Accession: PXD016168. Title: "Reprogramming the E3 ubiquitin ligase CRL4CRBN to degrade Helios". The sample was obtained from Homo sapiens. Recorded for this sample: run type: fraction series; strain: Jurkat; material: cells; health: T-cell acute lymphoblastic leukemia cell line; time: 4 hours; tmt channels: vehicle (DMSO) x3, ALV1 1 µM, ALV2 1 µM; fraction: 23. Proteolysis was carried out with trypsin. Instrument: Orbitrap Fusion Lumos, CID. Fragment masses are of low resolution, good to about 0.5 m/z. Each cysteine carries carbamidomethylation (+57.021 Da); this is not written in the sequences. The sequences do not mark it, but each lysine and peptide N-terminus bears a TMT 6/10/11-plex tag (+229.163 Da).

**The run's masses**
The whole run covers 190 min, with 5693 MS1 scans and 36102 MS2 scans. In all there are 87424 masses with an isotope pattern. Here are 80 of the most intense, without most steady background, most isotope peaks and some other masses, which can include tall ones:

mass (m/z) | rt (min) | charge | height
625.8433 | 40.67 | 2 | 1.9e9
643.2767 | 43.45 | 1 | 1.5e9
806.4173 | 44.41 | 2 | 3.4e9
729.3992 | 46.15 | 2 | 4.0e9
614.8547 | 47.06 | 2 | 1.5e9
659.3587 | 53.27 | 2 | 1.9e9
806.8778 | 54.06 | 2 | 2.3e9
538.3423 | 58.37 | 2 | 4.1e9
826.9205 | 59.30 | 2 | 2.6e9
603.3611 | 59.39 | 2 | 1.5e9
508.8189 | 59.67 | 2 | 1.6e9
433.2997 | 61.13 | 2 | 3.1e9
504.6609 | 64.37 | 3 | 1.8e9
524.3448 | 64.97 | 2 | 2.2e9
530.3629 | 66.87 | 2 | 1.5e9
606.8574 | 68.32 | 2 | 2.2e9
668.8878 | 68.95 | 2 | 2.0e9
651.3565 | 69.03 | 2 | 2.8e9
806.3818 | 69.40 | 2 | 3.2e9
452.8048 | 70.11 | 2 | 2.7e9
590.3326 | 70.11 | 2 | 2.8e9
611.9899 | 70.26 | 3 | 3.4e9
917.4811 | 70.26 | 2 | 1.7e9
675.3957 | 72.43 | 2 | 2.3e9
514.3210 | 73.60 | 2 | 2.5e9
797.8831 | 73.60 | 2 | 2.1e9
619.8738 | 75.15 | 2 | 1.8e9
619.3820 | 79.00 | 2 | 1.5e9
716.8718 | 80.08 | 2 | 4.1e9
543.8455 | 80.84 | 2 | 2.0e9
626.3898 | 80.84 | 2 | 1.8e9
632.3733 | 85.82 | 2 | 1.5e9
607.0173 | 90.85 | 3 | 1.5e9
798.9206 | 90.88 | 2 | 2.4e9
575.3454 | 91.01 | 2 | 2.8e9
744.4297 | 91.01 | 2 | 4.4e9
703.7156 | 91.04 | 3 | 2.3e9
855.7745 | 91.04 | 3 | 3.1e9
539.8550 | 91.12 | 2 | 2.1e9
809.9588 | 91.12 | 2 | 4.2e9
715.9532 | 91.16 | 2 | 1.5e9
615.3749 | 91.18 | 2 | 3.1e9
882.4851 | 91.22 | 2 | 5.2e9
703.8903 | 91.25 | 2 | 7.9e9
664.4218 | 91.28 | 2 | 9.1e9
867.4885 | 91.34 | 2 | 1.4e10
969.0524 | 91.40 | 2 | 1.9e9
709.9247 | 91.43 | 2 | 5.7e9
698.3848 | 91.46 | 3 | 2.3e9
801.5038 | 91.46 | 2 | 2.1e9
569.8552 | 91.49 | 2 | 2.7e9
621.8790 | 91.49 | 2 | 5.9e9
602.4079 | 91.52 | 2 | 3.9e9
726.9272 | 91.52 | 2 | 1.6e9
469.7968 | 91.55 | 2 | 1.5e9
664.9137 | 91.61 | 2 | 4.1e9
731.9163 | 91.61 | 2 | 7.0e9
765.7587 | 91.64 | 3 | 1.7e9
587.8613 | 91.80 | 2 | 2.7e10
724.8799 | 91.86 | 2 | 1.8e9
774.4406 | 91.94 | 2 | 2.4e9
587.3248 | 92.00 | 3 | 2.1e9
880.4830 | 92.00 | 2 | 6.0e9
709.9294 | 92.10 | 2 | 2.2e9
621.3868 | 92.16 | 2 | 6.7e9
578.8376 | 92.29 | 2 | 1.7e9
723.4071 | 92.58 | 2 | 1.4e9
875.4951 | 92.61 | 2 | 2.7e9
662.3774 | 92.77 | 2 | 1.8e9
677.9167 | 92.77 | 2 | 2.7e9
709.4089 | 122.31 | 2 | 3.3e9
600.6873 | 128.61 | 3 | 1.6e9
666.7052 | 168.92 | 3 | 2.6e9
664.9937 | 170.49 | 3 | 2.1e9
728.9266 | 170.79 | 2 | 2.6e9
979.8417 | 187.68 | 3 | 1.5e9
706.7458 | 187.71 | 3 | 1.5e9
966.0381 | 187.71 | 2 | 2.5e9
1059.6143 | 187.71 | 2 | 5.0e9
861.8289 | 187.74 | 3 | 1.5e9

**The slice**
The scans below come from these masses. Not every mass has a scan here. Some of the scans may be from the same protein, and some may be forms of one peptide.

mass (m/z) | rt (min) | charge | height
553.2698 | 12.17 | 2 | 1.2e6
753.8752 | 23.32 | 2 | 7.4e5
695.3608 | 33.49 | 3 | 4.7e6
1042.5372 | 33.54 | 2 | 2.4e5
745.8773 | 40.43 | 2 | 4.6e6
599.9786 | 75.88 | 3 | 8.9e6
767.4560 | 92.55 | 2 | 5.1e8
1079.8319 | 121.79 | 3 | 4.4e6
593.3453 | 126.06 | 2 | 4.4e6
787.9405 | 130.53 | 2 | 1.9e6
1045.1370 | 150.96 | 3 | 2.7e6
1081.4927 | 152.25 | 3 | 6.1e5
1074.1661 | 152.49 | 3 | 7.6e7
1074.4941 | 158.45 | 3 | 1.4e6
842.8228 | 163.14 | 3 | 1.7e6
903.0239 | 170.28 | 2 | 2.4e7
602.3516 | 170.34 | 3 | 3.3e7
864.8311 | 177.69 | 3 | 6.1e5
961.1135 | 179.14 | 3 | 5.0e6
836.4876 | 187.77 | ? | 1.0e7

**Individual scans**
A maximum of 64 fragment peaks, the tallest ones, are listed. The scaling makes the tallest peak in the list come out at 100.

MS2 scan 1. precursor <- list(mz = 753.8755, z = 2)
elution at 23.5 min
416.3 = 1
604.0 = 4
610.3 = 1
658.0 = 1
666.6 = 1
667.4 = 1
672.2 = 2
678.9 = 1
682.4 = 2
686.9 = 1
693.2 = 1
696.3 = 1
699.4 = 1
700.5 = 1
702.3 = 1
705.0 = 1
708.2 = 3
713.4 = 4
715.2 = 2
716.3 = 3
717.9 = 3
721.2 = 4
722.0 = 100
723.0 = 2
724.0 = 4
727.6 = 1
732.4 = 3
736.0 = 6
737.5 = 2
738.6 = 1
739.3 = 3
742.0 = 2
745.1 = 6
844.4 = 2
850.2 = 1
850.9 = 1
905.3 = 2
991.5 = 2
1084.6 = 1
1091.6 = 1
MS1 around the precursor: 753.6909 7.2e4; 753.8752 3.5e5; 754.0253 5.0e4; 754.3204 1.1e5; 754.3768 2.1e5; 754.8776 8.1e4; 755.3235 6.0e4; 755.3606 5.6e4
Candidate: ENNEM[+15.9949]VELQR, low, 60%; or other, low, 40%
Fragment assignments: b4 at 716.3

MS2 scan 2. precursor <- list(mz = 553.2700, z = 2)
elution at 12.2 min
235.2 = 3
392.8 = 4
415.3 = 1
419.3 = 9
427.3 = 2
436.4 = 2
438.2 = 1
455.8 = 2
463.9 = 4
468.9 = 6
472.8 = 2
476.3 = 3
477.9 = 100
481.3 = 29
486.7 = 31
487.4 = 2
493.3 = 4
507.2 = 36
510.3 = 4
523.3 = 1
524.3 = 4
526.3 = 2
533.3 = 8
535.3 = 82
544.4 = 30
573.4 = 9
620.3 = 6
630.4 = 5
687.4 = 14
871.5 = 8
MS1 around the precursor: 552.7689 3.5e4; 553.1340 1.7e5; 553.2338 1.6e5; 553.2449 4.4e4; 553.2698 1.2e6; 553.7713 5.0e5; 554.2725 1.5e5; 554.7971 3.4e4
Candidate: GAGASGGPSTD, high, 99%
Fragment assignments: y2 at 235.2, b3 at 415.3, y4 at 419.3, y5 at 476.3, y6 at 533.3, precursor-H2O(2+) at 544.4, b5 at 573.4, y7 at 620.3, b6 at 630.4, b7 at 687.4, b9 at 871.5

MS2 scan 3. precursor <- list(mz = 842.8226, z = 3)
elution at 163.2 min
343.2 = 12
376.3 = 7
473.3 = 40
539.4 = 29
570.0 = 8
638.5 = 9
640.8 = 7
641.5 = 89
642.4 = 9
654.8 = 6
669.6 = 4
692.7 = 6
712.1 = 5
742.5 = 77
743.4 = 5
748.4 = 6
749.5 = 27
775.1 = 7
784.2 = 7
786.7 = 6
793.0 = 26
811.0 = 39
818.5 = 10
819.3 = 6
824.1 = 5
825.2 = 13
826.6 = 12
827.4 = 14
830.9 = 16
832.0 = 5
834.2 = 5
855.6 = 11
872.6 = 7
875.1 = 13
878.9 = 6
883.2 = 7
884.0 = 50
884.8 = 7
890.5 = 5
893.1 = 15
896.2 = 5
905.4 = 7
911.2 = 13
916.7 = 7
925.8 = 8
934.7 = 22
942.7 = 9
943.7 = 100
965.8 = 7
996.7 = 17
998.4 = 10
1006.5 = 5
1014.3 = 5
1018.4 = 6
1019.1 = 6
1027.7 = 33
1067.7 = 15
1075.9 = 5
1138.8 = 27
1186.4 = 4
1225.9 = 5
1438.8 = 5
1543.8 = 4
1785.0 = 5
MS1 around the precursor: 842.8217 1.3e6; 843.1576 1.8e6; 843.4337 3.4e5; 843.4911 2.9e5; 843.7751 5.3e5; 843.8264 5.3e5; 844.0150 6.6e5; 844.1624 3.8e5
Candidate: LPVSSLGLAASTNGSSITPAPK, high, 99%
Fragment assignments: b1 at 343.2, y1 at 376.3, y2 at 473.3, b3 at 539.4, y4 at 641.5, y4 M+1 at 642.4, b12-H2O(2+) at 654.8, b13-H2O(2+) at 712.1, y5 at 742.5, y5 M+1 at 743.4, b14(2+) at 749.5, b15-H2O(2+) at 784.2, b15(2+) at 793.0, b6 at 826.6, b16-H2O(2+) at 827.4, y6 at 855.6, b17-H2O(2+) at 884.0, b17(2+) at 893.1, b18-H2O(2+) at 934.7, y7 at 942.7, b18(2+) at 943.7, b8 at 996.7, b20(2+) at 1027.7, b9 at 1067.7, b10 at 1138.8, b11 at 1225.9, b17 at 1785.0

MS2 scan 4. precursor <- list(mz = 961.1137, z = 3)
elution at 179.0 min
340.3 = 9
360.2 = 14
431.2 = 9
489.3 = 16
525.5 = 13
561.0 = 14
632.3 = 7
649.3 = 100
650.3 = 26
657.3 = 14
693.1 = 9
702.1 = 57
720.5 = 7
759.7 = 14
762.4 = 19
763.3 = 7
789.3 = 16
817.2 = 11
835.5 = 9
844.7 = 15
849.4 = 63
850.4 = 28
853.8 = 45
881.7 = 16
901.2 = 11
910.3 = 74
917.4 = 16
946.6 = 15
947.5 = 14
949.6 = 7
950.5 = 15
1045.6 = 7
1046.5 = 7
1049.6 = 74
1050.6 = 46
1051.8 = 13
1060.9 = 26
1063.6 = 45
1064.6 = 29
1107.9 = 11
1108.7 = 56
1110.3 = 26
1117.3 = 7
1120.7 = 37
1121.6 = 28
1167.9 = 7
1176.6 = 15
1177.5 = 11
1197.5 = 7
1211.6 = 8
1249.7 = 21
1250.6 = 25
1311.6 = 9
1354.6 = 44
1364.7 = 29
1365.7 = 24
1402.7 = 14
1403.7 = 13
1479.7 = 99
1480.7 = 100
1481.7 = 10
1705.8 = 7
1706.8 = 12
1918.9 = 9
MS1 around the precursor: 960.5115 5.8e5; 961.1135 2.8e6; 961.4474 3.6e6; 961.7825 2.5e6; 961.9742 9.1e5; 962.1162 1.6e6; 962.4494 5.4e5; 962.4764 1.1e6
Candidate: YVDLDDVAEDDPELVDSICENAR, high, 99%
Fragment assignments: y3 at 360.2, y4 at 489.3, b7(2+) at 525.5, b8(2+) at 561.0, y5-NH3 at 632.3, y5 at 649.3, y5 M+1 at 650.3, y12-H2O(2+) at 693.1, y12(2+) at 702.1, b4 at 720.5, y13(2+) at 759.7, y6 at 762.4, y6 M+1 at 763.3, b12(2+) at 789.3, y14(2+) at 817.2, b5 at 835.5, b13-H2O(2+) at 844.7, y7 at 849.4, y7 M+1 at 850.4, b13(2+) at 853.8, y15(2+) at 881.7, b14-H2O(2+) at 901.2, b14(2+) at 910.3, b6 at 950.5, y9-H2O at 1045.6, y9-NH3 at 1046.5, b7 at 1049.6, b7 M+1 at 1050.6, b17(2+) at 1060.9, y9 at 1063.6, y9 M+1 at 1064.6, b18(2+) at 1117.3, b8 at 1120.7, b8 M+1 at 1121.6, y10 at 1176.6, y10 M+1 at 1177.5, b19(2+) at 1197.5, b9 at 1249.7, b10 at 1364.7, b10 M+1 at 1365.7, y12 at 1402.7, y12 M+1 at 1403.7, b11 at 1479.7, b11 M+1 at 1480.7, b13 at 1705.8

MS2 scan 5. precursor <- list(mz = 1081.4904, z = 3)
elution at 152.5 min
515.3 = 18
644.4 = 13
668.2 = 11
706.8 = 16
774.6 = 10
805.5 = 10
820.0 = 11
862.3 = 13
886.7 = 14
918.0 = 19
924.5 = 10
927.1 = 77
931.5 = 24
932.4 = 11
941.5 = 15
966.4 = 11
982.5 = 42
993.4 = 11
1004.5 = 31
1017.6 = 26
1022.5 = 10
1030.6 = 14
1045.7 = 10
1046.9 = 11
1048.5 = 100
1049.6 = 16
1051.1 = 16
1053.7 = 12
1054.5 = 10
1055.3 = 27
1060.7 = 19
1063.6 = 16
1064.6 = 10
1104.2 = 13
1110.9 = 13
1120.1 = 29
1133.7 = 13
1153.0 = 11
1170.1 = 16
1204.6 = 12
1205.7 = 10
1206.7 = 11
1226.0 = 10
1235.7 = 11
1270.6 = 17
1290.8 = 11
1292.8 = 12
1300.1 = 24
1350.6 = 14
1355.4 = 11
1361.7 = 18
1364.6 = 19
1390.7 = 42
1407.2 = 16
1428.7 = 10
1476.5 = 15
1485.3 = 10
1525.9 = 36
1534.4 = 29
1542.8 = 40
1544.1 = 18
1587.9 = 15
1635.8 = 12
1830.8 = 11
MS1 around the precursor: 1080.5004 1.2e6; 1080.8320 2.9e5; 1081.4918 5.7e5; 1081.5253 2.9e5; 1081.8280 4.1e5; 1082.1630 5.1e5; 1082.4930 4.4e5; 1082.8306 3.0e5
Candidate: SLLCGEDEAADENPESQEMLEEQLVR, carrying a sodium ion in place of a proton (+21.982 Da) at an undetermined site, fairly high, 90%
Fragment assignments: y4 at 515.3, y5 at 644.4, y15-H2O(2+) at 918.0, y15(2+) at 927.1, b15(2+) at 941.5, b7 at 1004.5, y8 at 1017.6, y18(2+) at 1055.3, y19(2+) at 1120.1, b19-H2O(2+) at 1170.1, b9 at 1204.6, b9 M+1 at 1205.7, b20(2+) at 1235.7, y22(2+) at 1270.6, b21(2+) at 1300.1, y23(2+) at 1350.6, y11 at 1361.7, b22(2+) at 1364.6, b11 at 1390.7, y24(2+) at 1407.2, b23(2+) at 1428.7, b24(2+) at 1485.3, b25-H2O(2+) at 1525.9, y13 at 1587.9

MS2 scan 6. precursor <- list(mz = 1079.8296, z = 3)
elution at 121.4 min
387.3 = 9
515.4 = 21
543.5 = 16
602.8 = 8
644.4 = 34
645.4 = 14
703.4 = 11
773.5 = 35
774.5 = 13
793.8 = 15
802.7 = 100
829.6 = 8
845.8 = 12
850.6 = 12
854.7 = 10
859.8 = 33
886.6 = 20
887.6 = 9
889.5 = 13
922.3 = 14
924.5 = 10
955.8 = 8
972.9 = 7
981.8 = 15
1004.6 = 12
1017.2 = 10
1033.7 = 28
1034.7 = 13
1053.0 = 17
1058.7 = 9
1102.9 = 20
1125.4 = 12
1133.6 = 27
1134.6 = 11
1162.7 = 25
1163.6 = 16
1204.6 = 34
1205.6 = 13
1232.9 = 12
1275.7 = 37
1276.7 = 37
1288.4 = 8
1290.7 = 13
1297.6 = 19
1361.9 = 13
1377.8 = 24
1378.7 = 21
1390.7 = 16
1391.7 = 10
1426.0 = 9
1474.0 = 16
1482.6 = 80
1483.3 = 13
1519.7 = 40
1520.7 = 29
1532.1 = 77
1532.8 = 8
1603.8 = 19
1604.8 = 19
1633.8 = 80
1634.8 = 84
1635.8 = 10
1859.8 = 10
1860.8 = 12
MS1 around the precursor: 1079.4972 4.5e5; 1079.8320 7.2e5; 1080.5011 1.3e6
Relative to scan 5, the neutral mass is about 4.98 Da lighter. The peaks in common include scan 5's b7, b9, b11, y4 and y5. Moved by the same mass, divided by the ion's charge: scan 5's b20(2+) to 1232.9, b21(2+) to 1297.6, b24(2+) to 1482.6, y15(2+) to 924.5, y18(2+) to 1053.0.
Candidate: SLLCGEDEAADEN[+0.9840]PESQEM[+15.9949]LEEQLVR, medium, 70%; or SLLCGEDEAADENPESQ[+0.9840]EM[+15.9949]LEEQLVR, very low, 15%; or other, very low, 15%
Fragment assignments for the leading candidate: y3 at 387.3, y4 at 515.4, b3 at 543.5, b9(2+) at 602.8, y5 at 644.4, y5 M+1 at 645.4, b4 at 703.4, y6 at 773.5, y6 M+1 at 774.5, y13(2+) at 802.7, y14(2+) at 859.8, y7 at 886.6, y7 M+1 at 887.6, b6 at 889.5, y15(2+) at 924.5, y16-H2O(2+) at 972.9, y16(2+) at 981.8, b7 at 1004.6, y8 at 1033.7, y8 M+1 at 1034.7, y18(2+) at 1053.0, b18(2+) at 1102.9, b8 at 1133.6, b8 M+1 at 1134.6, y9 at 1162.7, y9 M+1 at 1163.6, b9 at 1204.6, b9 M+1 at 1205.6, b20(2+) at 1232.9, b10 at 1275.7, b10 M+1 at 1276.7, b21-H2O(2+) at 1288.4, y10 at 1290.7, b21(2+) at 1297.6, y11 at 1377.8, y11 M+1 at 1378.7, b11 at 1390.7, b11 M+1 at 1391.7, b24-H2O(2+) at 1474.0, b24(2+) at 1482.6, b12 at 1519.7, b12 M+1 at 1520.7, b25(2+) at 1532.1, y13 at 1603.8, y13 M+1 at 1604.8, b15 at 1860.8

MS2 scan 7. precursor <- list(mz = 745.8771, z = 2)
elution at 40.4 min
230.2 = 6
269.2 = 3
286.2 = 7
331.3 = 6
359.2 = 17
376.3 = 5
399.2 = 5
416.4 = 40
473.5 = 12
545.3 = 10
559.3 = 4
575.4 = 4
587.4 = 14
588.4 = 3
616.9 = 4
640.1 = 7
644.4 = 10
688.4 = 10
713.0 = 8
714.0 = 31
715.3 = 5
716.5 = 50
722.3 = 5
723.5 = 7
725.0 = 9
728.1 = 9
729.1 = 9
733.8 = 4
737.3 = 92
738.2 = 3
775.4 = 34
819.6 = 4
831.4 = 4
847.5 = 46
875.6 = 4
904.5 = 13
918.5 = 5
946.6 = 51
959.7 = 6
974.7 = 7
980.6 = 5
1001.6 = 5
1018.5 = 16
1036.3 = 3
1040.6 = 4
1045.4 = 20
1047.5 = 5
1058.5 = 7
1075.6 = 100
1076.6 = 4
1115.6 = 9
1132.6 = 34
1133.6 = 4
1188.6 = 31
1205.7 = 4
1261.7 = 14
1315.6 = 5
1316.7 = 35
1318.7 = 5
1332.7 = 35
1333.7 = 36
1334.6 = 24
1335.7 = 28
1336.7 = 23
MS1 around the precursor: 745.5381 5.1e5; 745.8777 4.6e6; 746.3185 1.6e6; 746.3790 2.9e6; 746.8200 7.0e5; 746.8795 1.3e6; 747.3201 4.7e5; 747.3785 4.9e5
Candidate: ENNEMVELQR, high, 99%
Fragment assignments: y2-NH3 at 286.2, a1 at 331.3, b1 at 359.2, y3-NH3 at 399.2, y3 at 416.4, b2 at 473.5, y4 at 545.3, a3 at 559.3, b3 at 587.4, b3 M+1 at 588.4, y5 at 644.4, a4 at 688.4, b4 at 716.5, precursor-H2O(2+) at 737.3, y6 at 775.4, a5 at 819.6, b5 at 847.5, y7 at 904.5, a6 at 918.5, b6 at 946.6, y8-NH3 at 1001.6, y8 at 1018.5, a7 at 1047.5, b7-NH3 at 1058.5, b7 at 1075.6, b7 M+1 at 1076.6, y9-NH3 at 1115.6, y9 at 1132.6, y9 M+1 at 1133.6, b8 at 1188.6, b9 at 1316.7

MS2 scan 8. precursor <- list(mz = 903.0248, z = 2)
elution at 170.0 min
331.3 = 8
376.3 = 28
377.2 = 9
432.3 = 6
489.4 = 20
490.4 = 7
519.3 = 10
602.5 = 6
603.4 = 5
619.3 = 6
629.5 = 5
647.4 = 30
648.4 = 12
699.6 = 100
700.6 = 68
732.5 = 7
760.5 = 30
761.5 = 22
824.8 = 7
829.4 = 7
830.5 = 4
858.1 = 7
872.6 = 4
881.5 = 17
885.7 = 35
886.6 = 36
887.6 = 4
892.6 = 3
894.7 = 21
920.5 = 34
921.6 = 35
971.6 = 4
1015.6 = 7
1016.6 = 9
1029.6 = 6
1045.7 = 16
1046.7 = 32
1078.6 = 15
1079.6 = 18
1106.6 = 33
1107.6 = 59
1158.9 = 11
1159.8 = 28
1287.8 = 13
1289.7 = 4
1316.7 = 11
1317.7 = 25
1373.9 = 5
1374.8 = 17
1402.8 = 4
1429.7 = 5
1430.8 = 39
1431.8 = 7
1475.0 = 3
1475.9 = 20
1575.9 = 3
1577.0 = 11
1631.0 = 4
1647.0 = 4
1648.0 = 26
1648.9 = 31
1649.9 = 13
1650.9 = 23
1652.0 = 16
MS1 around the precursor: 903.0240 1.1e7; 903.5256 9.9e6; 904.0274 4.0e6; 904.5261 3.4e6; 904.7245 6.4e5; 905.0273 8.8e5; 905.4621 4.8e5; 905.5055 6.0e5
Candidate: TTSQLCWPLLK, high, 99%
Fragment assignments: b1 at 331.3, y1 at 376.3, y1 M+1 at 377.2, b2 at 432.3, y2 at 489.4, y2 M+1 at 490.4, b3 at 519.3, y3 at 602.5, a4 at 619.3, b4-H2O at 629.5, b4 at 647.4, b4 M+1 at 648.4, y4 at 699.6, a5 at 732.5, b5 at 760.5, y5 at 885.7, a6 at 892.6, b6 at 920.5, y6 at 1045.7, a7 at 1078.6, b7 at 1106.6, y7 at 1158.9, b9 at 1316.7, y9 at 1373.9, b10 at 1429.7, y10 at 1475.0

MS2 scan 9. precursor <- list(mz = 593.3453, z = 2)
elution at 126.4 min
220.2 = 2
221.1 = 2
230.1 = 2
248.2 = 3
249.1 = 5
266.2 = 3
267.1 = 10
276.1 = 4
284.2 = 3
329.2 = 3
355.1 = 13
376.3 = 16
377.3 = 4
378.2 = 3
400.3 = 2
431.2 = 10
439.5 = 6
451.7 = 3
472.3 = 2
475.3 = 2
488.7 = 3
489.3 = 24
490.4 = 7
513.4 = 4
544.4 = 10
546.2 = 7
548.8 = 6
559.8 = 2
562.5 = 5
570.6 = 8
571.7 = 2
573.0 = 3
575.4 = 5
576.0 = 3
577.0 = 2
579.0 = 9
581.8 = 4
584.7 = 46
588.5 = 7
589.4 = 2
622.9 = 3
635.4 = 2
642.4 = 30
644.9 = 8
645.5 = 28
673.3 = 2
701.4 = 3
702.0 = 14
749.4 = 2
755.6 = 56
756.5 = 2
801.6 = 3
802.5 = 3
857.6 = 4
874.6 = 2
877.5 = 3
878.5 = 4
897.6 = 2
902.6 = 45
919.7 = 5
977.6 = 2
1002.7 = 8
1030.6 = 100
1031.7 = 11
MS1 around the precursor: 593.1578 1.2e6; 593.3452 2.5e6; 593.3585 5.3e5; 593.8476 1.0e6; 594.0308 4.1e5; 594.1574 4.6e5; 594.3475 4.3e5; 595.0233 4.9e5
Candidate: VALEIFQH, high, 99%
Fragment assignments: y2-H2O at 266.2, y2-NH3 at 267.1, y2 at 284.2, b1 at 329.2, b2 at 400.3, y3 at 431.2, b3 at 513.4, y4 at 544.4, precursor-H2O(2+) at 584.7, b4 at 642.4, b5 at 755.6, b5 M+1 at 756.5, y7 at 857.6, a6 at 874.6, b6 at 902.6, b7 at 1030.6, b7 M+1 at 1031.7

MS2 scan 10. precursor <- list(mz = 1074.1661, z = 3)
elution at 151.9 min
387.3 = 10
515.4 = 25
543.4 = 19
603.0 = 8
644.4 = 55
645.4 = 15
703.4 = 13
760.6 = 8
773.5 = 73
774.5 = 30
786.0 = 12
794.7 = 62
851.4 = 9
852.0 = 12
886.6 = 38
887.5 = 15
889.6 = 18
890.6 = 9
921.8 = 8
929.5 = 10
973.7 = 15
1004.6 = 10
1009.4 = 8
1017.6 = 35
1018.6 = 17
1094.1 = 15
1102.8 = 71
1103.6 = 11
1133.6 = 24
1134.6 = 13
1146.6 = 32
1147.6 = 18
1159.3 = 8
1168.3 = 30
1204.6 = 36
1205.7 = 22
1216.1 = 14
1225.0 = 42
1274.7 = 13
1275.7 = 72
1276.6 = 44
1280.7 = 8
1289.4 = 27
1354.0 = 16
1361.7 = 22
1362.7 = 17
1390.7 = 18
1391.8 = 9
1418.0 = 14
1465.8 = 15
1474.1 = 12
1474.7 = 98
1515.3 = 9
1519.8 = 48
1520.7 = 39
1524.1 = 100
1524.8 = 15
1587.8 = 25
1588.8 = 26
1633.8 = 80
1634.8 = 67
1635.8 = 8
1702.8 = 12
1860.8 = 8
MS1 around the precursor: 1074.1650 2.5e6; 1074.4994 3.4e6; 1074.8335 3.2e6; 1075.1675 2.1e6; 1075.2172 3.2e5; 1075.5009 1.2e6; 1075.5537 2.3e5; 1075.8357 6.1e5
Compared with scan 5, the neutral mass is about 21.97 Da lighter. Shared peaks include that scan's b7, b9, b11, y4, y5, y8, y11 and y13. Moved by the same mass, divided by the ion's charge: scan 5's b20(2+) to 1225.0, b21(2+) to 1289.4, b22(2+) to 1354.0, b23(2+) to 1418.0, b24(2+) to 1474.1.
Candidate: SLLCGEDEAADENPESQEMLEEQLVR, high, 99%
Fragment assignments: y3 at 387.3, y4 at 515.4, b3 at 543.4, b9(2+) at 603.0, y5 at 644.4, y5 M+1 at 645.4, b4 at 703.4, b5 at 760.6, y6 at 773.5, y6 M+1 at 774.5, y13(2+) at 794.7, y14(2+) at 851.4, y7 at 886.6, y7 M+1 at 887.5, b6 at 889.6, b6 M+1 at 890.6, y16(2+) at 973.7, b7 at 1004.6, y17(2+) at 1009.4, y8 at 1017.6, y8 M+1 at 1018.6, b18(2+) at 1102.8, b8 at 1133.6, b8 M+1 at 1134.6, y9 at 1146.6, y9 M+1 at 1147.6, b19-H2O(2+) at 1159.3, b19(2+) at 1168.3, b9 at 1204.6, b9 M+1 at 1205.7, b20(2+) at 1225.0, y10 at 1274.7, b10 at 1275.7, b10 M+1 at 1276.6, b21(2+) at 1289.4, b22(2+) at 1354.0, y11 at 1361.7, y11 M+1 at 1362.7, b11 at 1390.7, b11 M+1 at 1391.8, b23(2+) at 1418.0, b24(2+) at 1474.1, b12 at 1519.8, b12 M+1 at 1520.7, b25(2+) at 1524.1, y13 at 1587.8, y13 M+1 at 1588.8, b13 at 1633.8, b13 M+1 at 1634.8

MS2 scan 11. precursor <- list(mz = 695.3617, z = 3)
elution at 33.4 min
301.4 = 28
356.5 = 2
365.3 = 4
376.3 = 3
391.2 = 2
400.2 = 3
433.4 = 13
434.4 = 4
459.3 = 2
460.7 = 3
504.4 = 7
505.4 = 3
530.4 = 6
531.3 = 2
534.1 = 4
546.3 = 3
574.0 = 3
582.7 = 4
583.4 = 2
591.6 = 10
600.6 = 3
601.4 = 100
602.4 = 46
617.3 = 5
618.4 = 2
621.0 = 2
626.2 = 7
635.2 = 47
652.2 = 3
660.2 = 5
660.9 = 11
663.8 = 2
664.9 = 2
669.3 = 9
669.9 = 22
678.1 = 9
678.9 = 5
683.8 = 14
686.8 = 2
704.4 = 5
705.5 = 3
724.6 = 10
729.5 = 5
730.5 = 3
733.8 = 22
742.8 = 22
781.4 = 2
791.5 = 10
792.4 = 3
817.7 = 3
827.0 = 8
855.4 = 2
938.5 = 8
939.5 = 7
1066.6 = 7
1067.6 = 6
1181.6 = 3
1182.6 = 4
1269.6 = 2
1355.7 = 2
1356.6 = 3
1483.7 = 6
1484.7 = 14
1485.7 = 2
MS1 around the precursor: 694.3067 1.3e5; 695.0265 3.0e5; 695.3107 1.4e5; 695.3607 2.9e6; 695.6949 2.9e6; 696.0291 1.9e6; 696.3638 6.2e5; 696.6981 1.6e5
Candidate: TQASSSFQDSSQPAGK, high, 99%
Fragment assignments: y4(2+) at 301.4, y5(2+) at 365.3, y1 at 376.3, y2 at 433.4, y2 M+1 at 434.4, b2 at 459.3, y3 at 504.4, y3 M+1 at 505.4, b3 at 530.4, b3 M+1 at 531.3, y9(2+) at 574.0, y4-H2O at 583.4, b9(2+) at 591.6, y4 at 601.4, y4 M+1 at 602.4, b4 at 617.3, b4 M+1 at 618.4, b10(2+) at 635.2, b11-H2O(2+) at 669.3, b5 at 704.4, b5 M+1 at 705.5, y5 at 729.5, y5 M+1 at 730.5, b12(2+) at 742.8, b6 at 791.5, b6 M+1 at 792.4, b7 at 938.5, b8 at 1066.6, b9 at 1181.6, b11 at 1355.7, b12 at 1483.7

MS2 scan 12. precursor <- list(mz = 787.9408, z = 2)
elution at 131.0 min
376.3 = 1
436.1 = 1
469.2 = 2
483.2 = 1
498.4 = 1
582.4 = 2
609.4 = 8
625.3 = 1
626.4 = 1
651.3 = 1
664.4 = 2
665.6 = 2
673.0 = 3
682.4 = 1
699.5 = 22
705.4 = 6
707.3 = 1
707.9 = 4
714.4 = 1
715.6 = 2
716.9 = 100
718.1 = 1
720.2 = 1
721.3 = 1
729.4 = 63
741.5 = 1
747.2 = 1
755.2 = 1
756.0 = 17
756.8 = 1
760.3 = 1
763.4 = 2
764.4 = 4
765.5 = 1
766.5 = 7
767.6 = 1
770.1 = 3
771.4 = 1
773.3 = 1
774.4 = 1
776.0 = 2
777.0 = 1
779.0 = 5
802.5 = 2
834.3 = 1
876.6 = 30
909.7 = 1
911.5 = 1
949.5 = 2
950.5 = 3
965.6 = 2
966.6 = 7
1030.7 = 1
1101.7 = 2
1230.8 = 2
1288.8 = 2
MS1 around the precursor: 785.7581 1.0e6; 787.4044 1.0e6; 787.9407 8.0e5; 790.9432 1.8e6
Candidate: GPPQGPLPGAENIV, high, 99%
Fragment assignments: b4 at 609.4, y7 at 699.5, b6 at 763.4, precursor-H2O(2+) at 779.0, b7 at 876.6, y10 at 966.6, b10 at 1101.7, b11 at 1230.8

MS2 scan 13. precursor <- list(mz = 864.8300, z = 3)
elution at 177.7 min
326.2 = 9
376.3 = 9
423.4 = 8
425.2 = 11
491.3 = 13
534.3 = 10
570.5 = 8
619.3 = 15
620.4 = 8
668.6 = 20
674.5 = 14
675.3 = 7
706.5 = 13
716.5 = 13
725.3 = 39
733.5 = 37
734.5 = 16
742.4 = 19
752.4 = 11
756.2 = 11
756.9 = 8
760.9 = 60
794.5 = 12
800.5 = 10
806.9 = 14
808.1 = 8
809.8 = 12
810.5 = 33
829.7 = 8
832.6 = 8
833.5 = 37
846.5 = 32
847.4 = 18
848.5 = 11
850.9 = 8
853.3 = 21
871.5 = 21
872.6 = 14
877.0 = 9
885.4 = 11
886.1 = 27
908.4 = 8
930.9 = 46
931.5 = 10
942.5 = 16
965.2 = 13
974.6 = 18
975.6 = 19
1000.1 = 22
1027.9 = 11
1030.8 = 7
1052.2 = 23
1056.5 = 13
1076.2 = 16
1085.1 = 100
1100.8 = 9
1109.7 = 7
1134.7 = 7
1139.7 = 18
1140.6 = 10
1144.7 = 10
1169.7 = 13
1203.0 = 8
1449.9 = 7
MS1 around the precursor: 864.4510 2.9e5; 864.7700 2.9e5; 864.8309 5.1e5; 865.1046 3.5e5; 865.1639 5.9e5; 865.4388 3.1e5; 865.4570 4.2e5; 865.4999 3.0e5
Candidate: LGGLTQ[+0.9840]APGNPVLAVQINQDK, fairly high, 90%
Fragment assignments: y1 at 376.3, y2 at 491.3, b4 or b10(2+) at 570.5, y3 or b11(2+) at 619.3, b12(2+) at 668.6, b13(2+) at 725.3, y4 at 733.5, y4 M+1 at 734.5, b14(2+) at 760.9, b6 at 800.5, y5 at 846.5, y5 M+1 at 847.4, b7 at 871.5, b7 M+1 at 872.6, b17(2+) at 930.9, y6 at 974.6, b10 at 1139.7, b10 M+1 at 1140.6, y8 at 1144.7

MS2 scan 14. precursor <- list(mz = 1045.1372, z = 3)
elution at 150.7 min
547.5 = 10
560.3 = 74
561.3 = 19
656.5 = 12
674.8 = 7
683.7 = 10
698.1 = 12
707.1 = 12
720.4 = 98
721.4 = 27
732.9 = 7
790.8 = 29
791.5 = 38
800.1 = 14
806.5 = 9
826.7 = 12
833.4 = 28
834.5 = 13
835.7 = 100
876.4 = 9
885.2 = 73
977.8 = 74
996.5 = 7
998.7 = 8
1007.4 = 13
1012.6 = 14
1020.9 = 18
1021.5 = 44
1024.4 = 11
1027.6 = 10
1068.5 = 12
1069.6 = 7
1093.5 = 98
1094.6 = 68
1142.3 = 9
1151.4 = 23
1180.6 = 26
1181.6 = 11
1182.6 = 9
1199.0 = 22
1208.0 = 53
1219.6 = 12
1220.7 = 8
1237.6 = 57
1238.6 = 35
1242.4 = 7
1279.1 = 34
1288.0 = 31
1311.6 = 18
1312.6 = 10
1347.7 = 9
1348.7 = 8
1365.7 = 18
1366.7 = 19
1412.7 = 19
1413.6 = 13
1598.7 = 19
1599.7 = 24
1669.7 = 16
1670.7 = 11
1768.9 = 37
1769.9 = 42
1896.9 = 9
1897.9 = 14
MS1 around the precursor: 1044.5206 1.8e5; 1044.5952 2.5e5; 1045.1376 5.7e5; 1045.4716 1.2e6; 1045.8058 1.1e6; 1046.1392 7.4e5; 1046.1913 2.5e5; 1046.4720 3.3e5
Candidate: NFCGSCLNETWAVQGSPYLCPQCR, high, 99%
Fragment assignments: y8(2+) at 547.5, y4 at 560.3, y4 M+1 at 561.3, b9(2+) at 656.5, y5 at 720.4, y5 M+1 at 721.4, y12(2+) at 732.9, b11(2+) at 800.1, b12-H2O(2+) at 826.7, y6 at 833.4, y6 M+1 at 834.5, b12(2+) at 835.7, b13(2+) at 885.2, b15(2+) at 977.8, y7 at 996.5, b16(2+) at 1020.9, b7 at 1068.5, y8 at 1093.5, y8 M+1 at 1094.6, b18-H2O(2+) at 1142.3, b18(2+) at 1151.4, y9 at 1180.6, y9 M+1 at 1181.6, b19(2+) at 1208.0, y10-H2O at 1219.6, y10-H2O M+1 at 1220.7, y10 at 1237.6, y10 M+1 at 1238.6, y21(2+) at 1242.4, b20(2+) at 1288.0, b9 at 1311.6, b9 M+1 at 1312.6, y11-H2O at 1347.7, y11-H2O M+1 at 1348.7, y11 at 1365.7, y11 M+1 at 1366.7, b10 at 1412.7, b10 M+1 at 1413.6, b11 at 1598.7, b12 at 1669.7, b12 M+1 at 1670.7, b13 at 1768.9, b13 M+1 at 1769.9, b14 at 1896.9

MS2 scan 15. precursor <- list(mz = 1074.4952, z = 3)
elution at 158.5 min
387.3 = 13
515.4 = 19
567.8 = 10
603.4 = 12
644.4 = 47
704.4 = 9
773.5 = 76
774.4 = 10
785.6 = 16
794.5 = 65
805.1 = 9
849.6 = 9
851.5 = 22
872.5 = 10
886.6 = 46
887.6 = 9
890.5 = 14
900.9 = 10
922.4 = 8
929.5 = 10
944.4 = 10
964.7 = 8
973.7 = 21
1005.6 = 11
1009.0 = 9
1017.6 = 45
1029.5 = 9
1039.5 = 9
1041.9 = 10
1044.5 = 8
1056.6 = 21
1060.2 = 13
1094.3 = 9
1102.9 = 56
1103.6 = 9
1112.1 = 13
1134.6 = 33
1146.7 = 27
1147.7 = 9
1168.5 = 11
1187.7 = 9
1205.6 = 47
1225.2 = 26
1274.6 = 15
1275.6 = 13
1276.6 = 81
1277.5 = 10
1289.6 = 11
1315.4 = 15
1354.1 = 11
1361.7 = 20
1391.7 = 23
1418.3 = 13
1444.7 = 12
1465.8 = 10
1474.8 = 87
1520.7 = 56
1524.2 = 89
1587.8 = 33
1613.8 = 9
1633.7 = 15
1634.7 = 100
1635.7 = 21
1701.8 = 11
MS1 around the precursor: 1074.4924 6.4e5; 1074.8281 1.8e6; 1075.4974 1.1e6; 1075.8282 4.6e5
Candidate: no reliable match

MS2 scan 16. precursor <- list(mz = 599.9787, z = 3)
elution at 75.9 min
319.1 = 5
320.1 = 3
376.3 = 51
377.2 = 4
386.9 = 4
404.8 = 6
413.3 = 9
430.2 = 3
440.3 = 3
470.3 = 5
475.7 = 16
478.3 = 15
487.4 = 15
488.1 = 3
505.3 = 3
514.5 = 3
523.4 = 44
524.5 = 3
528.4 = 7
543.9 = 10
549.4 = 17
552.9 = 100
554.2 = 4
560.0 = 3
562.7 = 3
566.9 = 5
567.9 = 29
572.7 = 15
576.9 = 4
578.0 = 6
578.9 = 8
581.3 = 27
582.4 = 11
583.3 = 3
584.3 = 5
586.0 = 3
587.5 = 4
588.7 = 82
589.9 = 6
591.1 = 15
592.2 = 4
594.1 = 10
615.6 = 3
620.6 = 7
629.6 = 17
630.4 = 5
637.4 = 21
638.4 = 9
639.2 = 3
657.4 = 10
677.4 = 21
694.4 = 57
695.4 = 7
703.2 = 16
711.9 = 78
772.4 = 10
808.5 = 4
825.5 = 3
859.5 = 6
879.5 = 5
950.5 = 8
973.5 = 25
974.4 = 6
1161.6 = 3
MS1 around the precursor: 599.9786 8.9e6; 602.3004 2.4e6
Candidate: GQLEDSNMGNFK, high, 99%
Fragment assignments: y3(2+) at 319.1, y1 at 376.3, y1 M+1 at 377.2, y5(2+) at 413.3, b6(2+) at 430.2, y6(2+) at 470.3, b7-H2O(2+) at 478.3, b7(2+) at 487.4, y2 at 523.4, y2 M+1 at 524.5, b3 at 528.4, b8-H2O(2+) at 543.9, b8(2+) at 552.9, b9(2+) at 581.3, precursor-H2O(3+) at 594.1, y3 at 637.4, b4 at 657.4, y4-NH3 at 677.4, y4 at 694.4, y4 M+1 at 695.4, b11(2+) at 711.9, b5 at 772.4, y5-NH3 at 808.5, y5 at 825.5, b6 at 859.5, b7 at 973.5, b7 M+1 at 974.4, b9 at 1161.6

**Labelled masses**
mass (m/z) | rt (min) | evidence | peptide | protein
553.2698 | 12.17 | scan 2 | GAGASGGPSTD | MAPK7
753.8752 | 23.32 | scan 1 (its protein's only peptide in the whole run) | ENNEM[+15.9949]VELQR (uncertain) | BICD1, if the peptide is right (rests on one peptide)
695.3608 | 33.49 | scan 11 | TQASSSFQDSSQPAGK | NOP2
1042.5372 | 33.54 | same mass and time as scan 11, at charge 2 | TQASSSFQDSSQPAGK | NOP2
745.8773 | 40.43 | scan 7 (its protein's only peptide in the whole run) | ENNEMVELQR | BICD1 (rests on one peptide)
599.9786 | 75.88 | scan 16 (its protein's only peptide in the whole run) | GQLEDSNMGNFK | SNX16 (rests on one peptide)
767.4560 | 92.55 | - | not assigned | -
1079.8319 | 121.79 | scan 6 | SLLCGEDEAADEN[+0.9840]PESQEM[+15.9949]LEEQLVR (site uncertain) | XPO5
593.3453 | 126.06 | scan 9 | VALEIFQH | MRPL39
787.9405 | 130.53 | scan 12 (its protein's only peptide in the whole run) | GPPQGPLPGAENIV | RNF24 (rests on one peptide)
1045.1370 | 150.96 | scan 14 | NFCGSCLNETWAVQGSPYLCPQCR | TRIM25
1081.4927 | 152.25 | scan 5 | SLLCGEDEAADENPESQEMLEEQLVR with a sodium ion in place of a proton (+21.982 Da); the site is not settled | XPO5
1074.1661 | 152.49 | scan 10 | SLLCGEDEAADENPESQEMLEEQLVR | XPO5
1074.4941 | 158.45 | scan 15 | not assigned | -
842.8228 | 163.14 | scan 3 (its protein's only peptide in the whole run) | LPVSSLGLAASTNGSSITPAPK | ARID3A (rests on one peptide)
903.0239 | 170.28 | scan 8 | TTSQLCWPLLK | XPO5
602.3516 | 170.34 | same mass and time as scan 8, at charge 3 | TTSQLCWPLLK | XPO5
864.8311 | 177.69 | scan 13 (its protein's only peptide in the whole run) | LGGLTQ[+0.9840]APGNPVLAVQINQDK | U2AF2 (rests on one peptide)
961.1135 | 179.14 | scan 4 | YVDLDDVAEDDPELVDSICENAR | MCM7
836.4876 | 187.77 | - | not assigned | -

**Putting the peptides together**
- Scans 5, 6, 8 and 10: 2 peptides of Exportin-5 (XPO5, Q9HAV4). These scans cover residues 938-963 and 1047-1057 of its 1204 residues.